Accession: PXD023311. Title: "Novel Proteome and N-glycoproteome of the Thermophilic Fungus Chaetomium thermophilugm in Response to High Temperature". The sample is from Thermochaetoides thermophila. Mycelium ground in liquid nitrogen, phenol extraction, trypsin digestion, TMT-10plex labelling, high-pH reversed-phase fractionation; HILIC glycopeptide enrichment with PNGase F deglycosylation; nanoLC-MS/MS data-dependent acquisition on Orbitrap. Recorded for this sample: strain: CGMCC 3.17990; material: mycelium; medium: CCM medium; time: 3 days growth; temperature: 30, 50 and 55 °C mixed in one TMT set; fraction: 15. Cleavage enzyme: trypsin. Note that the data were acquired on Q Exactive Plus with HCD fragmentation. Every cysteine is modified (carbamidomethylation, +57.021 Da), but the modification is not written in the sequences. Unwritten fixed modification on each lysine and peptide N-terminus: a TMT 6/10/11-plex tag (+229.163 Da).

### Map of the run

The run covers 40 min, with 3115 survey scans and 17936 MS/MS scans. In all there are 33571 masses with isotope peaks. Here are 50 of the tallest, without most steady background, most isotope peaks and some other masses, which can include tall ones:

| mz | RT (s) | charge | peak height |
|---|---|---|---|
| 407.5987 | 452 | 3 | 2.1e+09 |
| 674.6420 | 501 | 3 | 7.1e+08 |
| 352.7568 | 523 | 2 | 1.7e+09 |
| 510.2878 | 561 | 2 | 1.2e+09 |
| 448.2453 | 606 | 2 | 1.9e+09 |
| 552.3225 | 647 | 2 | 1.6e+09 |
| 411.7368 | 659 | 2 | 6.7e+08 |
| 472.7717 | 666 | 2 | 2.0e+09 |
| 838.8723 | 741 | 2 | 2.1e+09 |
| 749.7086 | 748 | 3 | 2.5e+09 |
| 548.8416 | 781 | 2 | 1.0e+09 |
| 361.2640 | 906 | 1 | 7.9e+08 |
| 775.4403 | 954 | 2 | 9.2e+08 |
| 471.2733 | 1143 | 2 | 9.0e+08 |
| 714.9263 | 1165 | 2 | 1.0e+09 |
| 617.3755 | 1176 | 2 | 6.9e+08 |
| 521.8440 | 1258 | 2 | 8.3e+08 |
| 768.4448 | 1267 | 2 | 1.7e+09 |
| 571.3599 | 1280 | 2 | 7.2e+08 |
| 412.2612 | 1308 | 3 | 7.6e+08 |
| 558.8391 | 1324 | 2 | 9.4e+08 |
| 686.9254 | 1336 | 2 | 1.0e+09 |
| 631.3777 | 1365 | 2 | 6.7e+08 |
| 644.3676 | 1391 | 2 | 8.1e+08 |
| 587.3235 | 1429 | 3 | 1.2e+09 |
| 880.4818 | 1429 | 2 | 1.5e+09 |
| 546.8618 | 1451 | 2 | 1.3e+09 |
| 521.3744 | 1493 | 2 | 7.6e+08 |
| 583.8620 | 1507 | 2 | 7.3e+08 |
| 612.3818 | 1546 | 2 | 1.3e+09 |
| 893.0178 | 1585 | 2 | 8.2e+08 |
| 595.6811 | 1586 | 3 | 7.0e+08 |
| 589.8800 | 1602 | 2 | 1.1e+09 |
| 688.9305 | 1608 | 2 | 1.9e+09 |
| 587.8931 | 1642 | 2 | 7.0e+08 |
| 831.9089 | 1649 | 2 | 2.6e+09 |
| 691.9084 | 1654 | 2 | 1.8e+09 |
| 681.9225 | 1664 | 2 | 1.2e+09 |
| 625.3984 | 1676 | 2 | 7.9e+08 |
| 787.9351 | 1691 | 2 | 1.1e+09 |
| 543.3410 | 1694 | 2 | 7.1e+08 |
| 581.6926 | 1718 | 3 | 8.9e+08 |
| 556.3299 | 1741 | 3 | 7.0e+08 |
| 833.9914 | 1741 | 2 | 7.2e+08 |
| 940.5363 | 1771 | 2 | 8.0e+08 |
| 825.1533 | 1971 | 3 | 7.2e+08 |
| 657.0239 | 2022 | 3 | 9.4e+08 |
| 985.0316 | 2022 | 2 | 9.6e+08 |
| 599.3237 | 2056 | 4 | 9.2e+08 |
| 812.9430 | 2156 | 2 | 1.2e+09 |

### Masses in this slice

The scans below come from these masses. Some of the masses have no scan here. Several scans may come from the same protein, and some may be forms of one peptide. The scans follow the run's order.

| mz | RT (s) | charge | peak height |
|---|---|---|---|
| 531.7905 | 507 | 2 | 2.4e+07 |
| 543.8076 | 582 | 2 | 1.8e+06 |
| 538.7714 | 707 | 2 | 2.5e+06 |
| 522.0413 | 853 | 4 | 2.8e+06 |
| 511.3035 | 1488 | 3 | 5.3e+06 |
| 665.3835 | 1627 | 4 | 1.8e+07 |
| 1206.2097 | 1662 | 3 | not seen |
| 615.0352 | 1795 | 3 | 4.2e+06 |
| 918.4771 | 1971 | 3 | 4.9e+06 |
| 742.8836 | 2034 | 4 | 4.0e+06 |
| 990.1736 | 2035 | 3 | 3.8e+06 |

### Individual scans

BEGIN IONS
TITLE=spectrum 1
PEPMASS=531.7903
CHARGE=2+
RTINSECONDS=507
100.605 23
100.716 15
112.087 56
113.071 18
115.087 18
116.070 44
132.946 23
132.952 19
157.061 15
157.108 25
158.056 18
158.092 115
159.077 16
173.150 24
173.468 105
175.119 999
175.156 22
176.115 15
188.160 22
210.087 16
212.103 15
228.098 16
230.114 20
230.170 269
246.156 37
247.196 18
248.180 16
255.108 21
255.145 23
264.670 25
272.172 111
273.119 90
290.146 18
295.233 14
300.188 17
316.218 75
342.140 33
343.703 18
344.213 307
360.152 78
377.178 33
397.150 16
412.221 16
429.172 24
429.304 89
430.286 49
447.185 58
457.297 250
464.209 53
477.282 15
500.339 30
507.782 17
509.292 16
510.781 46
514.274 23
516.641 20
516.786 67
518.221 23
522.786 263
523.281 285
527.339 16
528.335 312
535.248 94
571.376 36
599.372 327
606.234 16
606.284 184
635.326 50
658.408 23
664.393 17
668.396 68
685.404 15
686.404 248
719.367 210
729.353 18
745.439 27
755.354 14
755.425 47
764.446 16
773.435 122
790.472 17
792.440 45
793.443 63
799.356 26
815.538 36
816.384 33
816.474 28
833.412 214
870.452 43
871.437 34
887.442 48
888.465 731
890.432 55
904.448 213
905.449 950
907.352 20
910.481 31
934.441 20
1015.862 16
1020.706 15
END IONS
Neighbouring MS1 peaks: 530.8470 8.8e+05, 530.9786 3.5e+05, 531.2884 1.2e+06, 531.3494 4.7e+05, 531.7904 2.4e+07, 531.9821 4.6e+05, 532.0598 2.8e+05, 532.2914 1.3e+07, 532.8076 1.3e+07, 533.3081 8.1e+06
Fragment ions: 175.12 y1 | 290.15 y2 | 377.18 y3 | 464.21 y4 | 535.25 y5 | 606.28 y6 | 719.37 y7 | 344.21 b1 | 457.30 b2 | 528.34 b3 | 599.37 b4 | 686.40 b5 | 773.44 b6 | 888.47 b7 | 157.11 y1-18 | 158.09 y1-17 | 273.12 y2-17 | 360.15 y3-17 | 447.19 y4-17 | 518.22 y5-17 | 668.40 b5-18 | 755.43 b6-18 | 870.45 b7-18 | 871.44 b7-17 | 316.22 a1 | 429.30 a2 | 500.34 a3 | 571.38 a4 | 658.41 a5 | 745.44 a6 | 522.79 prec-18^2 | 523.28 prec-17^2 | 159.08 int AS | 212.10 int AAS-18 | 230.11 int AAS | 112.09 Imm-R-17 | 230.17 cleaved tag
Putative peptide: NLAASSDR - very high, 99%
From: Vacuolar protein 8 (CTHT_0028960, G0S7V6, Chaetomium thermophilum)

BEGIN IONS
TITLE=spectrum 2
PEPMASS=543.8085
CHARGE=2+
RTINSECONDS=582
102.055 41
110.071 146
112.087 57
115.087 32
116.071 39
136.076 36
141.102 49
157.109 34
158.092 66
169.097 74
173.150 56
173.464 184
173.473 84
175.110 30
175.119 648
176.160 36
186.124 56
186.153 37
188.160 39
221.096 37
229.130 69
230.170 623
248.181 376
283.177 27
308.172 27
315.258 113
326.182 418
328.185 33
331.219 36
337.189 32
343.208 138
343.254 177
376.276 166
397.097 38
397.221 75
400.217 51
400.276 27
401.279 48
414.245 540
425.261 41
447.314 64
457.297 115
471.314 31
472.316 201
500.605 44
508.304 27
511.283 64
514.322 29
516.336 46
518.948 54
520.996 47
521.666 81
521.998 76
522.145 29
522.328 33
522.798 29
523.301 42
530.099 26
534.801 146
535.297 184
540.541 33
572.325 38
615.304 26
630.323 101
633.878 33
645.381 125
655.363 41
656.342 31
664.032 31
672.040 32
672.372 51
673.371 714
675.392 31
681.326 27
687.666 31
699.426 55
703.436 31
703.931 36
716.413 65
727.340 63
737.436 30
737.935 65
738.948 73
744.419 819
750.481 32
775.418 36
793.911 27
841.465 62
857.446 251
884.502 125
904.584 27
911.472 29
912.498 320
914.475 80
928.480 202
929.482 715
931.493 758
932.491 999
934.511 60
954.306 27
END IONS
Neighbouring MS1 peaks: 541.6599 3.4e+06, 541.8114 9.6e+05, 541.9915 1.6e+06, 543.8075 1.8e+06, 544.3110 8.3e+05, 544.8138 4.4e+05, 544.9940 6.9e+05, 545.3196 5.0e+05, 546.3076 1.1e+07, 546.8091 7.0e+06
Fragment ions: 175.12 y1 | 343.21 y3 | 414.25 y4 | 630.32 y6 | 343.25 b1 | 457.30 b2 | 673.37 b4 | 841.47 b6 | 912.50 b7 | 157.11 y1-18 | 158.09 y1-17 | 229.13 y2-17 | 326.18 y3-17 | 397.22 y4-17 | 727.34 y7-17 | 655.36 b4-18 | 656.34 b4-17 | 315.26 a1 | 516.34 a3 | 645.38 a4 | 884.50 a7 | 534.80 prec-18^2 | 535.30 prec-17^2 | 102.06 Imm-E | 112.09 Imm-R-17 | 230.17 cleaved tag
Putative peptide: LNSEAPAR - moderate, 80%
From: ML-like domain-containing protein (CTHT_0010200, G0S0J1, Chaetomium thermophilum), if the peptide is right

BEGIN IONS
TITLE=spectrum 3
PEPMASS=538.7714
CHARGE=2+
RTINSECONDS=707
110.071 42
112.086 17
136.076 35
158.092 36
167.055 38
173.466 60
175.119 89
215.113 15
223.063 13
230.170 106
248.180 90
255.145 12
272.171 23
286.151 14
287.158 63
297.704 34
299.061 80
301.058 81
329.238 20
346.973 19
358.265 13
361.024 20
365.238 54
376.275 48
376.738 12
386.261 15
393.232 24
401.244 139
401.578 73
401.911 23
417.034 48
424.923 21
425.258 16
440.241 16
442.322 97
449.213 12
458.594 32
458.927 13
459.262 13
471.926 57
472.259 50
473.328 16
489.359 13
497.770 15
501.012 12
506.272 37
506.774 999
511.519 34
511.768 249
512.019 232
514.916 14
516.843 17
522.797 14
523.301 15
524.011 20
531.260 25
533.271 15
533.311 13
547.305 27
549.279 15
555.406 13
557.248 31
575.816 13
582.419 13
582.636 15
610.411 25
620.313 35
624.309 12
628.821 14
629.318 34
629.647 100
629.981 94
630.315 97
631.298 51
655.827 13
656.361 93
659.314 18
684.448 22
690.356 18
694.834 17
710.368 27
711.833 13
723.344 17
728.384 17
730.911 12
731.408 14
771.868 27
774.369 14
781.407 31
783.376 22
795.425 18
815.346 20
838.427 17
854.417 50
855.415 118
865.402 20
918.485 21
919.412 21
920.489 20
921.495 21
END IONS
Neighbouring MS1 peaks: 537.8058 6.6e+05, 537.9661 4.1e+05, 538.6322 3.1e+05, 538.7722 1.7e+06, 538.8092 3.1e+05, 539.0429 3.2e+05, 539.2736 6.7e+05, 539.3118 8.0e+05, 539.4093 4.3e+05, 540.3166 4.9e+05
Fragment ions: 175.12 y1 | 393.23 b1 | 774.37 b4 | 158.09 y1-17 | 215.11 y2-17 | 286.15 y3-17 | 449.21 y4-17 | 549.28 y5-64 | 620.31 y6-64 | 547.31 b3-64 | 710.37 b4-64 | 781.41 b5-64 | 838.43 b6-64 | 365.24 a1 | 506.77 prec-64^2 | 112.09 Imm-R-17 | 136.08 Imm-Y | 230.17 cleaved tag
Putative peptide: YAM(ox)YAGR - high, 90%
From: Gylcosyl hydrolase 115 C-terminal domain-containing protein (CTHT_0018210, G0S2R7, Chaetomium thermophilum)

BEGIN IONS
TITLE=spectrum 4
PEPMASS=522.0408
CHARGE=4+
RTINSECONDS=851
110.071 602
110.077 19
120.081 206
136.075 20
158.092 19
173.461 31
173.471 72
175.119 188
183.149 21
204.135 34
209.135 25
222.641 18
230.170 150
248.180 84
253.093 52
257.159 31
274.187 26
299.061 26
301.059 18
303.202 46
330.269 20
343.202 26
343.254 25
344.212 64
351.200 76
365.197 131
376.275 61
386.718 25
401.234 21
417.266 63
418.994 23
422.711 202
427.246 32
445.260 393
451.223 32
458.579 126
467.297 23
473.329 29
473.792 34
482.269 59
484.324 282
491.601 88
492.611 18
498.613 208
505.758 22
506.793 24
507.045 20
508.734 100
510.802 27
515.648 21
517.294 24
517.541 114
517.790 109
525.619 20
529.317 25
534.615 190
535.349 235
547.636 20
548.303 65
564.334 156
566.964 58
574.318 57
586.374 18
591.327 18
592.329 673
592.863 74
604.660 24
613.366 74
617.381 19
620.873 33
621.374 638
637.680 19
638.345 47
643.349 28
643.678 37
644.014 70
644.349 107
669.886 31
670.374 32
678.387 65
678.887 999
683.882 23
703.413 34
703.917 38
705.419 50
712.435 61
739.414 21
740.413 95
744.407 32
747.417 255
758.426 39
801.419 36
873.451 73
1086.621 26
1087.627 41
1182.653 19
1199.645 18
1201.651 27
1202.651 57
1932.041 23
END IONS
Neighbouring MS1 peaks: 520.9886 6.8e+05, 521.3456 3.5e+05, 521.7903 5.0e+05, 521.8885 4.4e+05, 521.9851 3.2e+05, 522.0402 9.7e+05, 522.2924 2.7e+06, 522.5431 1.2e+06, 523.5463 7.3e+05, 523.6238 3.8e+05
Fragment ions: 175.12 y1 | 274.19 y2 | 484.32 y4 | 613.37 y5 | 712.44 y6 | 535.35 y7^2 | 592.86 y8^2 | 621.37 y9^2 | 678.89 y10^2 | 747.42 y11^2 | 498.61 y11^3 | 547.64 y12^3 | 344.21 b1 | 445.26 b2 | 592.33 b3 | 365.20 b4^2 | 422.71 b5^2 | 451.22 b6^2 | 508.73 b7^2 | 458.58 b8^3 | 491.60 b9^3 | 801.42 b10^2 | 534.62 b10^3 | 566.96 b11^3 | 604.66 b12^3 | 637.68 b13^3 | 158.09 y1-17 | 257.16 y2-17 | 467.30 y4-17 | 669.89 y10-18^2 | 670.37 y10-17^2 | 427.25 b2-18 | 574.32 b3-18 | 417.27 a2 | 564.33 a3 | 517.54 prec-18^4 | 517.79 prec-17^4 | 253.09 int HD | 586.37 int KVE | 110.07 Imm-H | 120.08 Imm-F | 230.17 cleaved tag
Putative peptide: NTFHDGDKVEPIVR - very high, 99%
From: NAD(P)H-dependent D-xylose reductase-like protein (CTHT_0056950, G0SCE7, Chaetomium thermophilum)

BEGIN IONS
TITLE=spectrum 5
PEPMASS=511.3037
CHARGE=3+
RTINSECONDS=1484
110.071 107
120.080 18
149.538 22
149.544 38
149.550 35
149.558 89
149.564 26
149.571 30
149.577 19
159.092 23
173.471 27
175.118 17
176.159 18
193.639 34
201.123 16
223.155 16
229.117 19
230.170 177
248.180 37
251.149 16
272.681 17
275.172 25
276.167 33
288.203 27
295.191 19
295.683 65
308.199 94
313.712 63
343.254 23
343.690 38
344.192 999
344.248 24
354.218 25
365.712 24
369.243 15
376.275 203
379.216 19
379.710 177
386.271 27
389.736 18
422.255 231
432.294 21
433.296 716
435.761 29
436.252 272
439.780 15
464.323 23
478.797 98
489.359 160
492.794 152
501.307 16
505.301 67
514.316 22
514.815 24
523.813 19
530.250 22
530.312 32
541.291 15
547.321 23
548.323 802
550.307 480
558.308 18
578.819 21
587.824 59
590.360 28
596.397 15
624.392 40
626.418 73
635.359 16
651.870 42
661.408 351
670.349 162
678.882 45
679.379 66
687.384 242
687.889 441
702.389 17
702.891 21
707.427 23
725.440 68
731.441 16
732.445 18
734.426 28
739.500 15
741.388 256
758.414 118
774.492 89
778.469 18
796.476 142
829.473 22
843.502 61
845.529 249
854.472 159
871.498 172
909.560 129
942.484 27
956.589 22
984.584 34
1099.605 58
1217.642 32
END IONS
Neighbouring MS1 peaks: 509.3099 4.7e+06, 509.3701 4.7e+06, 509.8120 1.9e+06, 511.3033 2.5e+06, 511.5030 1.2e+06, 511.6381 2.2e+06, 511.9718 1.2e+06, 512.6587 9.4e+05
Fragment ions: 376.28 y1 | 433.30 y2 | 548.32 y3 | 661.41 y4 | 774.49 y5 | 845.53 y6 | 386.27 b1 | 193.64 b1^2 | 344.19 b3^2 | 758.41 b4 | 379.71 b4^2 | 871.50 b5 | 436.25 b5^2 | 984.58 b6 | 492.79 b6^2 | 1099.61 b7 | 550.31 b7^2 | 578.82 b8^2 | 530.31 y3-18 | 670.35 b3-17 | 741.39 b4-17 | 854.47 b5-17 | 843.50 a5 | 956.59 a6 | 505.30 prec-18^3 | 201.12 int LD-28 | 229.12 int LD | 159.09 Imm-W | 230.17 cleaved tag
Putative peptide: RWDALLDGK - very high, 99%
From: Gylcosyl hydrolase 115 C-terminal domain-containing protein (CTHT_0018210, G0S2R7, Chaetomium thermophilum)

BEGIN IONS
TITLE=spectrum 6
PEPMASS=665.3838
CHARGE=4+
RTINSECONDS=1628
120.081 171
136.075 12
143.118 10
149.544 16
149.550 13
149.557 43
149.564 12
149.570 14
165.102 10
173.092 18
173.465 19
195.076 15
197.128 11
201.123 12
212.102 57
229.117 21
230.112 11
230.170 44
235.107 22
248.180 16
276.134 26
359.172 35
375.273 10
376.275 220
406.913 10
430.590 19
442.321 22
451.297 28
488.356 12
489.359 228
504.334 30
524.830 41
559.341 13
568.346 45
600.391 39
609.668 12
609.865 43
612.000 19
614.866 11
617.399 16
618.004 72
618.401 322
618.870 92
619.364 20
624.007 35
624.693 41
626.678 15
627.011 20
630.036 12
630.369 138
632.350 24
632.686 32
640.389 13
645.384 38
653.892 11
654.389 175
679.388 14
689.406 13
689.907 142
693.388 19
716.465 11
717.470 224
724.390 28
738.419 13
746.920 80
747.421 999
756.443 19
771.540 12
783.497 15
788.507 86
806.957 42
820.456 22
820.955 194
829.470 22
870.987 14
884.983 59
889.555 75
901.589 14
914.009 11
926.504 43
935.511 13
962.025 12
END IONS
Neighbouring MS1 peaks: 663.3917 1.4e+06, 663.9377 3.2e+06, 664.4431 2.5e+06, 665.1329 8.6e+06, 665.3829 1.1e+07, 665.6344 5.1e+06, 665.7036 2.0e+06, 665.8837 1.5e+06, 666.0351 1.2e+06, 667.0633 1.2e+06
Fragment ions: nothing assigned
Putative peptide: unassigned

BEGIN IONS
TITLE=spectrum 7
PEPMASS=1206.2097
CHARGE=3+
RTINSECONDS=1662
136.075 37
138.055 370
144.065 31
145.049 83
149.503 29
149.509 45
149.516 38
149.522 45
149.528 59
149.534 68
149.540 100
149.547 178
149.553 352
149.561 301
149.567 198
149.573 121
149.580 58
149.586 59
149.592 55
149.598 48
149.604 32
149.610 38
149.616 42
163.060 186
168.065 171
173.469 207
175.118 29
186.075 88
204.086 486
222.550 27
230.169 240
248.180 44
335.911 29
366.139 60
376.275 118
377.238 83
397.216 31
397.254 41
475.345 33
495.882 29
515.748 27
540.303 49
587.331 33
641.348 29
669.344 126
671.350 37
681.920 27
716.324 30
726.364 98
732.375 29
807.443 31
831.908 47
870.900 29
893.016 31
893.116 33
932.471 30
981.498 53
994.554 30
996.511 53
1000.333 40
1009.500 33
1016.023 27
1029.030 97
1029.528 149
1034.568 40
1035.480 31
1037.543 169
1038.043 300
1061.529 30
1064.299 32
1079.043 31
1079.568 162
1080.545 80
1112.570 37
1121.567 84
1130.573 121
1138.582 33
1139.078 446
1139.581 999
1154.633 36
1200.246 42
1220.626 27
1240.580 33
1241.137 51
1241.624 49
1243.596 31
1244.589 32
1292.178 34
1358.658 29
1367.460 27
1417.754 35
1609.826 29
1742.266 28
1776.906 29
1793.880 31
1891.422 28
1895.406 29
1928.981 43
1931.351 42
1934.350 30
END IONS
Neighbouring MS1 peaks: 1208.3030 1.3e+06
Fragment ions: 376.28 y1 | 994.55 y6 | 377.24 b1 | 540.30 b2 | 669.34 b3 | 726.36 b4 | 1009.50 b6 | 1243.60 b8 | 587.33 y3-17 | 641.35 a3 | 981.50 a6 | 138.06 oxonium HexNAc fragment | 144.07 oxonium HexNAc fragment | 168.07 oxonium HexNAc-2H2O | 186.08 oxonium HexNAc-H2O | 204.09 oxonium HexNAc | 366.14 oxonium HexHexNAc | 1037.54 Y0^2 | 1139.08 Y1^2 | 136.08 Imm-Y | 230.17 cleaved tag | 1038.04 Y0^2 13C | 1139.58 Y1^2 13C | 1244.59 b8 13C
Putative peptide: FYEGPWAYNLNN(HexNAc2Hex7)K as its M+2 isotope - high, 90%
From: Gylcosyl hydrolase 115 C-terminal domain-containing protein (CTHT_0018210, G0S2R7, Chaetomium thermophilum)

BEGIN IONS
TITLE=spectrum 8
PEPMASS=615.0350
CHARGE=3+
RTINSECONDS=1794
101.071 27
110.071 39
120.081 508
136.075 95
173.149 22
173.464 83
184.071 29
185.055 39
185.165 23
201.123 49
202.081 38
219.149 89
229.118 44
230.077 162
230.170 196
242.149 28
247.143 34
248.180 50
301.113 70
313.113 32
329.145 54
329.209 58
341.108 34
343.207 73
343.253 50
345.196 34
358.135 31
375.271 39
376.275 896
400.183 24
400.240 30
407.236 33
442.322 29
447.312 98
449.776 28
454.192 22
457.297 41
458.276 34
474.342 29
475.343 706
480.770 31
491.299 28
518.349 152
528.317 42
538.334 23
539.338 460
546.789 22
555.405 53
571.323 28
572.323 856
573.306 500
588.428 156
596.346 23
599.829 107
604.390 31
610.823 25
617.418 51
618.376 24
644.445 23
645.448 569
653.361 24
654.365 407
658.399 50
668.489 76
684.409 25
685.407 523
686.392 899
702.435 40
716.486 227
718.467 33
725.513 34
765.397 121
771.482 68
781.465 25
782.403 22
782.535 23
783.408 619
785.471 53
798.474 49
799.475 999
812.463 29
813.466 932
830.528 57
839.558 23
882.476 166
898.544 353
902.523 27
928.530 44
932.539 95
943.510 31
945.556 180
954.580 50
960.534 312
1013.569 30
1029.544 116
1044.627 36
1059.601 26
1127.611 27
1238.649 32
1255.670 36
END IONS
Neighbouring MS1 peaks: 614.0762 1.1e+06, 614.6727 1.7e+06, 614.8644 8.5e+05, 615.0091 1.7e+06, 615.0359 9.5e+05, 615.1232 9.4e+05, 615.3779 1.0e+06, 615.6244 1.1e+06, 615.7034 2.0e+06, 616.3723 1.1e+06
Fragment ions: 376.28 y1 | 475.34 y2 | 588.43 y3 | 645.45 y4 | 716.49 y5 | 830.53 y6 | 945.56 y7 | 1044.63 y8 | 345.20 b1 | 458.28 b2 | 573.31 b3 | 686.39 b4 | 799.48 b5 | 898.54 b6 | 1013.57 b7 | 1127.61 b8 | 1255.67 b10 | 928.53 y7-17 | 684.41 y11-18^2 | 781.47 b5-18 | 1238.65 b10-17 | 658.40 a4 | 771.48 a5 | 201.12 int ID-28 | 202.08 int N(deam)N-28 | 229.12 int ID | 230.08 int N(deam)N | 242.15 int AGL | 301.11 int N(deam)NA | 329.15 int VN(deam)N | 358.14 int N(deam)NAG | 400.18 int VN(deam)NA | 230.17 cleaved tag
Putative peptide: DIDILVN(deam)NAGLVK - very high, 98%
From: Major facilitator superfamily (MFS) profile domain-containing protein (CTHT_0033850, G0S5W4, Chaetomium thermophilum)

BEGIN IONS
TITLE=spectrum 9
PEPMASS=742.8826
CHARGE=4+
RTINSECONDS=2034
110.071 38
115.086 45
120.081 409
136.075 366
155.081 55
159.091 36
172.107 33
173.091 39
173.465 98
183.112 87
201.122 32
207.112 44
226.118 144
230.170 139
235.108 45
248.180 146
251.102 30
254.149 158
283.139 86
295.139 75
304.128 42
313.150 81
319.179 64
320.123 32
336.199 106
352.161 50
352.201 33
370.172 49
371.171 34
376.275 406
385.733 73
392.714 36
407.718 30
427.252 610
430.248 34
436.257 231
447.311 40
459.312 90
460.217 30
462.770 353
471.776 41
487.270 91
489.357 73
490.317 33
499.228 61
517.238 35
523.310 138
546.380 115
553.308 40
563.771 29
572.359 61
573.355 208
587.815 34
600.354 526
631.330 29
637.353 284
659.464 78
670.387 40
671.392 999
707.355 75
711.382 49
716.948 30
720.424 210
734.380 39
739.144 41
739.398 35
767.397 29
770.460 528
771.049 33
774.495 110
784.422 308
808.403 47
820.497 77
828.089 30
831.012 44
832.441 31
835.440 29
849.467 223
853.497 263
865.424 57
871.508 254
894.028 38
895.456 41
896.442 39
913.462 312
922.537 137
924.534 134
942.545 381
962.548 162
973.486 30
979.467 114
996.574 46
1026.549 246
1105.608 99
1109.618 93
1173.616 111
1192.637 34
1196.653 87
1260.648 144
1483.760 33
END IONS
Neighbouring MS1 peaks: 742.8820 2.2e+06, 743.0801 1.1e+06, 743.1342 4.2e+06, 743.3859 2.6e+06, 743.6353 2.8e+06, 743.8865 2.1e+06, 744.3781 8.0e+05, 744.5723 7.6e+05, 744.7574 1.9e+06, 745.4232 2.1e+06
Fragment ions: 376.28 y1 | 523.31 y2 | 637.35 y3 | 319.18 y3^2 | 784.42 y4 | 392.71 y4^2 | 913.46 y5 | 1026.55 y6 | 1173.62 y7 | 1260.65 y8 | 430.25 b2 | 487.27 b3 | 600.35 b4 | 671.39 b5 | 770.46 b6 | 871.51 b7 | 942.55 b8 | 1105.61 b9 | 1192.64 b10 | 1483.76 b13 | 459.31 y2-64 | 573.36 y3-64 | 720.42 y4-64 | 767.40 y4-17 | 849.47 y5-64 | 895.46 y5-18 | 896.44 y5-17 | 962.55 y6-64 | 1109.62 y7-64 | 1196.65 y8-64 | 734.38 y10-18^2 | 853.50 b7-18 | 924.53 b8-18 | 572.36 a4 | 155.08 int GP | 173.09 int TA | 183.11 int VT-18 | 201.12 int VT | 207.11 int AY-28 | 226.12 int PQ | 235.11 int AY | 251.10 int YS | 283.14 int GPQ | 295.14 int PQS-18 | 313.15 int PQS | 370.17 int GPQS | 460.22 int PQSF | 120.08 Imm-F | 136.08 Imm-Y | 230.17 cleaved tag
Putative peptide: AEGIAVTAYSSFGPQSFLEFNM(ox)K - very high, 99%
From: NAD(P)H-dependent D-xylose reductase-like protein (CTHT_0056950, G0SCE7, Chaetomium thermophilum)

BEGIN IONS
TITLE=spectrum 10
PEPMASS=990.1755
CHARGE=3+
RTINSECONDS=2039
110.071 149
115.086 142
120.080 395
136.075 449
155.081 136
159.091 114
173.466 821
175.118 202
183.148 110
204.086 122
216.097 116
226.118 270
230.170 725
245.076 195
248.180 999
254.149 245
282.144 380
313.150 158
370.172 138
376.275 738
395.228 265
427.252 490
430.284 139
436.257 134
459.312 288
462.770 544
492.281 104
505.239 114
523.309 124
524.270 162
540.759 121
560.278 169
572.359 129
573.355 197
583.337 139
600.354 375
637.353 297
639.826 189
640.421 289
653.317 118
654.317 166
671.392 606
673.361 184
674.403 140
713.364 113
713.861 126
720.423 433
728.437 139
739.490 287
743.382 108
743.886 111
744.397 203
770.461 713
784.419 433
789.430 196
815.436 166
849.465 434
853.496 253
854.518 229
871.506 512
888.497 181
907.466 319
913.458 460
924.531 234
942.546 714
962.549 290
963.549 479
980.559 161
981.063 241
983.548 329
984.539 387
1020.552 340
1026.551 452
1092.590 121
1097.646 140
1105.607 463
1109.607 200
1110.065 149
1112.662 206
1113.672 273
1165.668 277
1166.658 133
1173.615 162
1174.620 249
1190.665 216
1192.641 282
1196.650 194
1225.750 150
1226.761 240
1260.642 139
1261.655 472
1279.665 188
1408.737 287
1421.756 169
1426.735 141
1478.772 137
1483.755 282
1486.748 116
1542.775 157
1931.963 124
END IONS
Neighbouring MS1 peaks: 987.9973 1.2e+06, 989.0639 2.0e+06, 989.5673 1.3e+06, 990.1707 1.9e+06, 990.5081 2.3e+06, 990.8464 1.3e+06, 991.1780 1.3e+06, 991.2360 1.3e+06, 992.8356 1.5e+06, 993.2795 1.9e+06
Same neutral mass as scan 9, in a different charge state and at about the same time. Shared peaks include scan 9's y1, y2, y3, y4, y5, y6, y7 and y8.
Fragment ions: 376.28 y1 | 523.31 y2 | 637.35 y3 | 784.42 y4 | 913.46 y5 | 1026.55 y6 | 1173.62 y7 | 1260.64 y8 | 743.38 y10^2 | 1542.78 y11 | 600.35 b4 | 671.39 b5 | 770.46 b6 | 871.51 b7 | 942.55 b8 | 1105.61 b9 | 1192.64 b10 | 1279.67 b11 | 1426.74 b12 | 1483.76 b13 | 459.31 y2-64 | 573.36 y3-64 | 720.42 y4-64 | 849.47 y5-64 | 962.55 y6-64 | 1196.65 y8-64 | 1421.76 y10-64 | 1478.77 y11-64 | 853.50 b7-18 | 924.53 b8-18 | 1174.62 b10-18 | 1261.66 b11-18 | 1408.74 b12-18 | 572.36 a4 | 313.15 int PQS | 370.17 int GPQS | 120.08 Imm-F | 136.08 Imm-Y | 230.17 cleaved tag | 743.89 y10^2 13C
Putative peptide: AEGIAVTAYSSFGPQSFLEFNM(ox)K - very high, 99%
From: NAD(P)H-dependent D-xylose reductase-like protein (CTHT_0056950, G0SCE7, Chaetomium thermophilum)

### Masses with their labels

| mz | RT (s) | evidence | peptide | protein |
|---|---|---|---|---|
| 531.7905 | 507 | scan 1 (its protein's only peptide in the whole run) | NLAASSDR | Vacuolar protein 8 (G0S7V6) (rests on one peptide) |
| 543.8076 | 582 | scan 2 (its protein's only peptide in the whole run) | LNSEAPAR (uncertain) | ML-like domain-containing protein (G0S0J1), if the peptide is right (rests on one peptide) |
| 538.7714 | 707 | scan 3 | YAM(ox)YAGR | Gylcosyl hydrolase 115 C-terminal domain-containing protein (G0S2R7) |
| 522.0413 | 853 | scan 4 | NTFHDGDKVEPIVR | NAD(P)H-dependent D-xylose reductase-like protein (G0SCE7) |
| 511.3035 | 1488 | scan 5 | RWDALLDGK | Gylcosyl hydrolase 115 C-terminal domain-containing protein (G0S2R7) |
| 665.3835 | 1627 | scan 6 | unassigned | - |
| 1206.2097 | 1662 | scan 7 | FYEGPWAYNLNN(HexNAc2Hex7)K as its M+2 isotope | Gylcosyl hydrolase 115 C-terminal domain-containing protein (G0S2R7) |
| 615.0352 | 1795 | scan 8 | DIDILVN(deam)NAGLVK | Major facilitator superfamily (MFS) profile domain-containing protein (G0S5W4) |
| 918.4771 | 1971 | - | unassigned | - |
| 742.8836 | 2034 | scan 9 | AEGIAVTAYSSFGPQSFLEFNM(ox)K | NAD(P)H-dependent D-xylose reductase-like protein (G0SCE7) |
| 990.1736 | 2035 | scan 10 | AEGIAVTAYSSFGPQSFLEFNM(ox)K | NAD(P)H-dependent D-xylose reductase-like protein (G0SCE7) |

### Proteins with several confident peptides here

- Scans 3, 5 and 7: 3 peptides of Gylcosyl hydrolase 115 C-terminal domain-containing protein (CTHT_0018210, G0S2R7, Chaetomium thermophilum). These scans cover residues 324-336, 557-563 and 666-674 of its 1073 residues.
- Scans 4, 9 and 10: 2 peptides of NAD(P)H-dependent D-xylose reductase-like protein (CTHT_0056950, G0SCE7, Chaetomium thermophilum). These scans cover residues 84-97 and 209-231 of its 325 residues.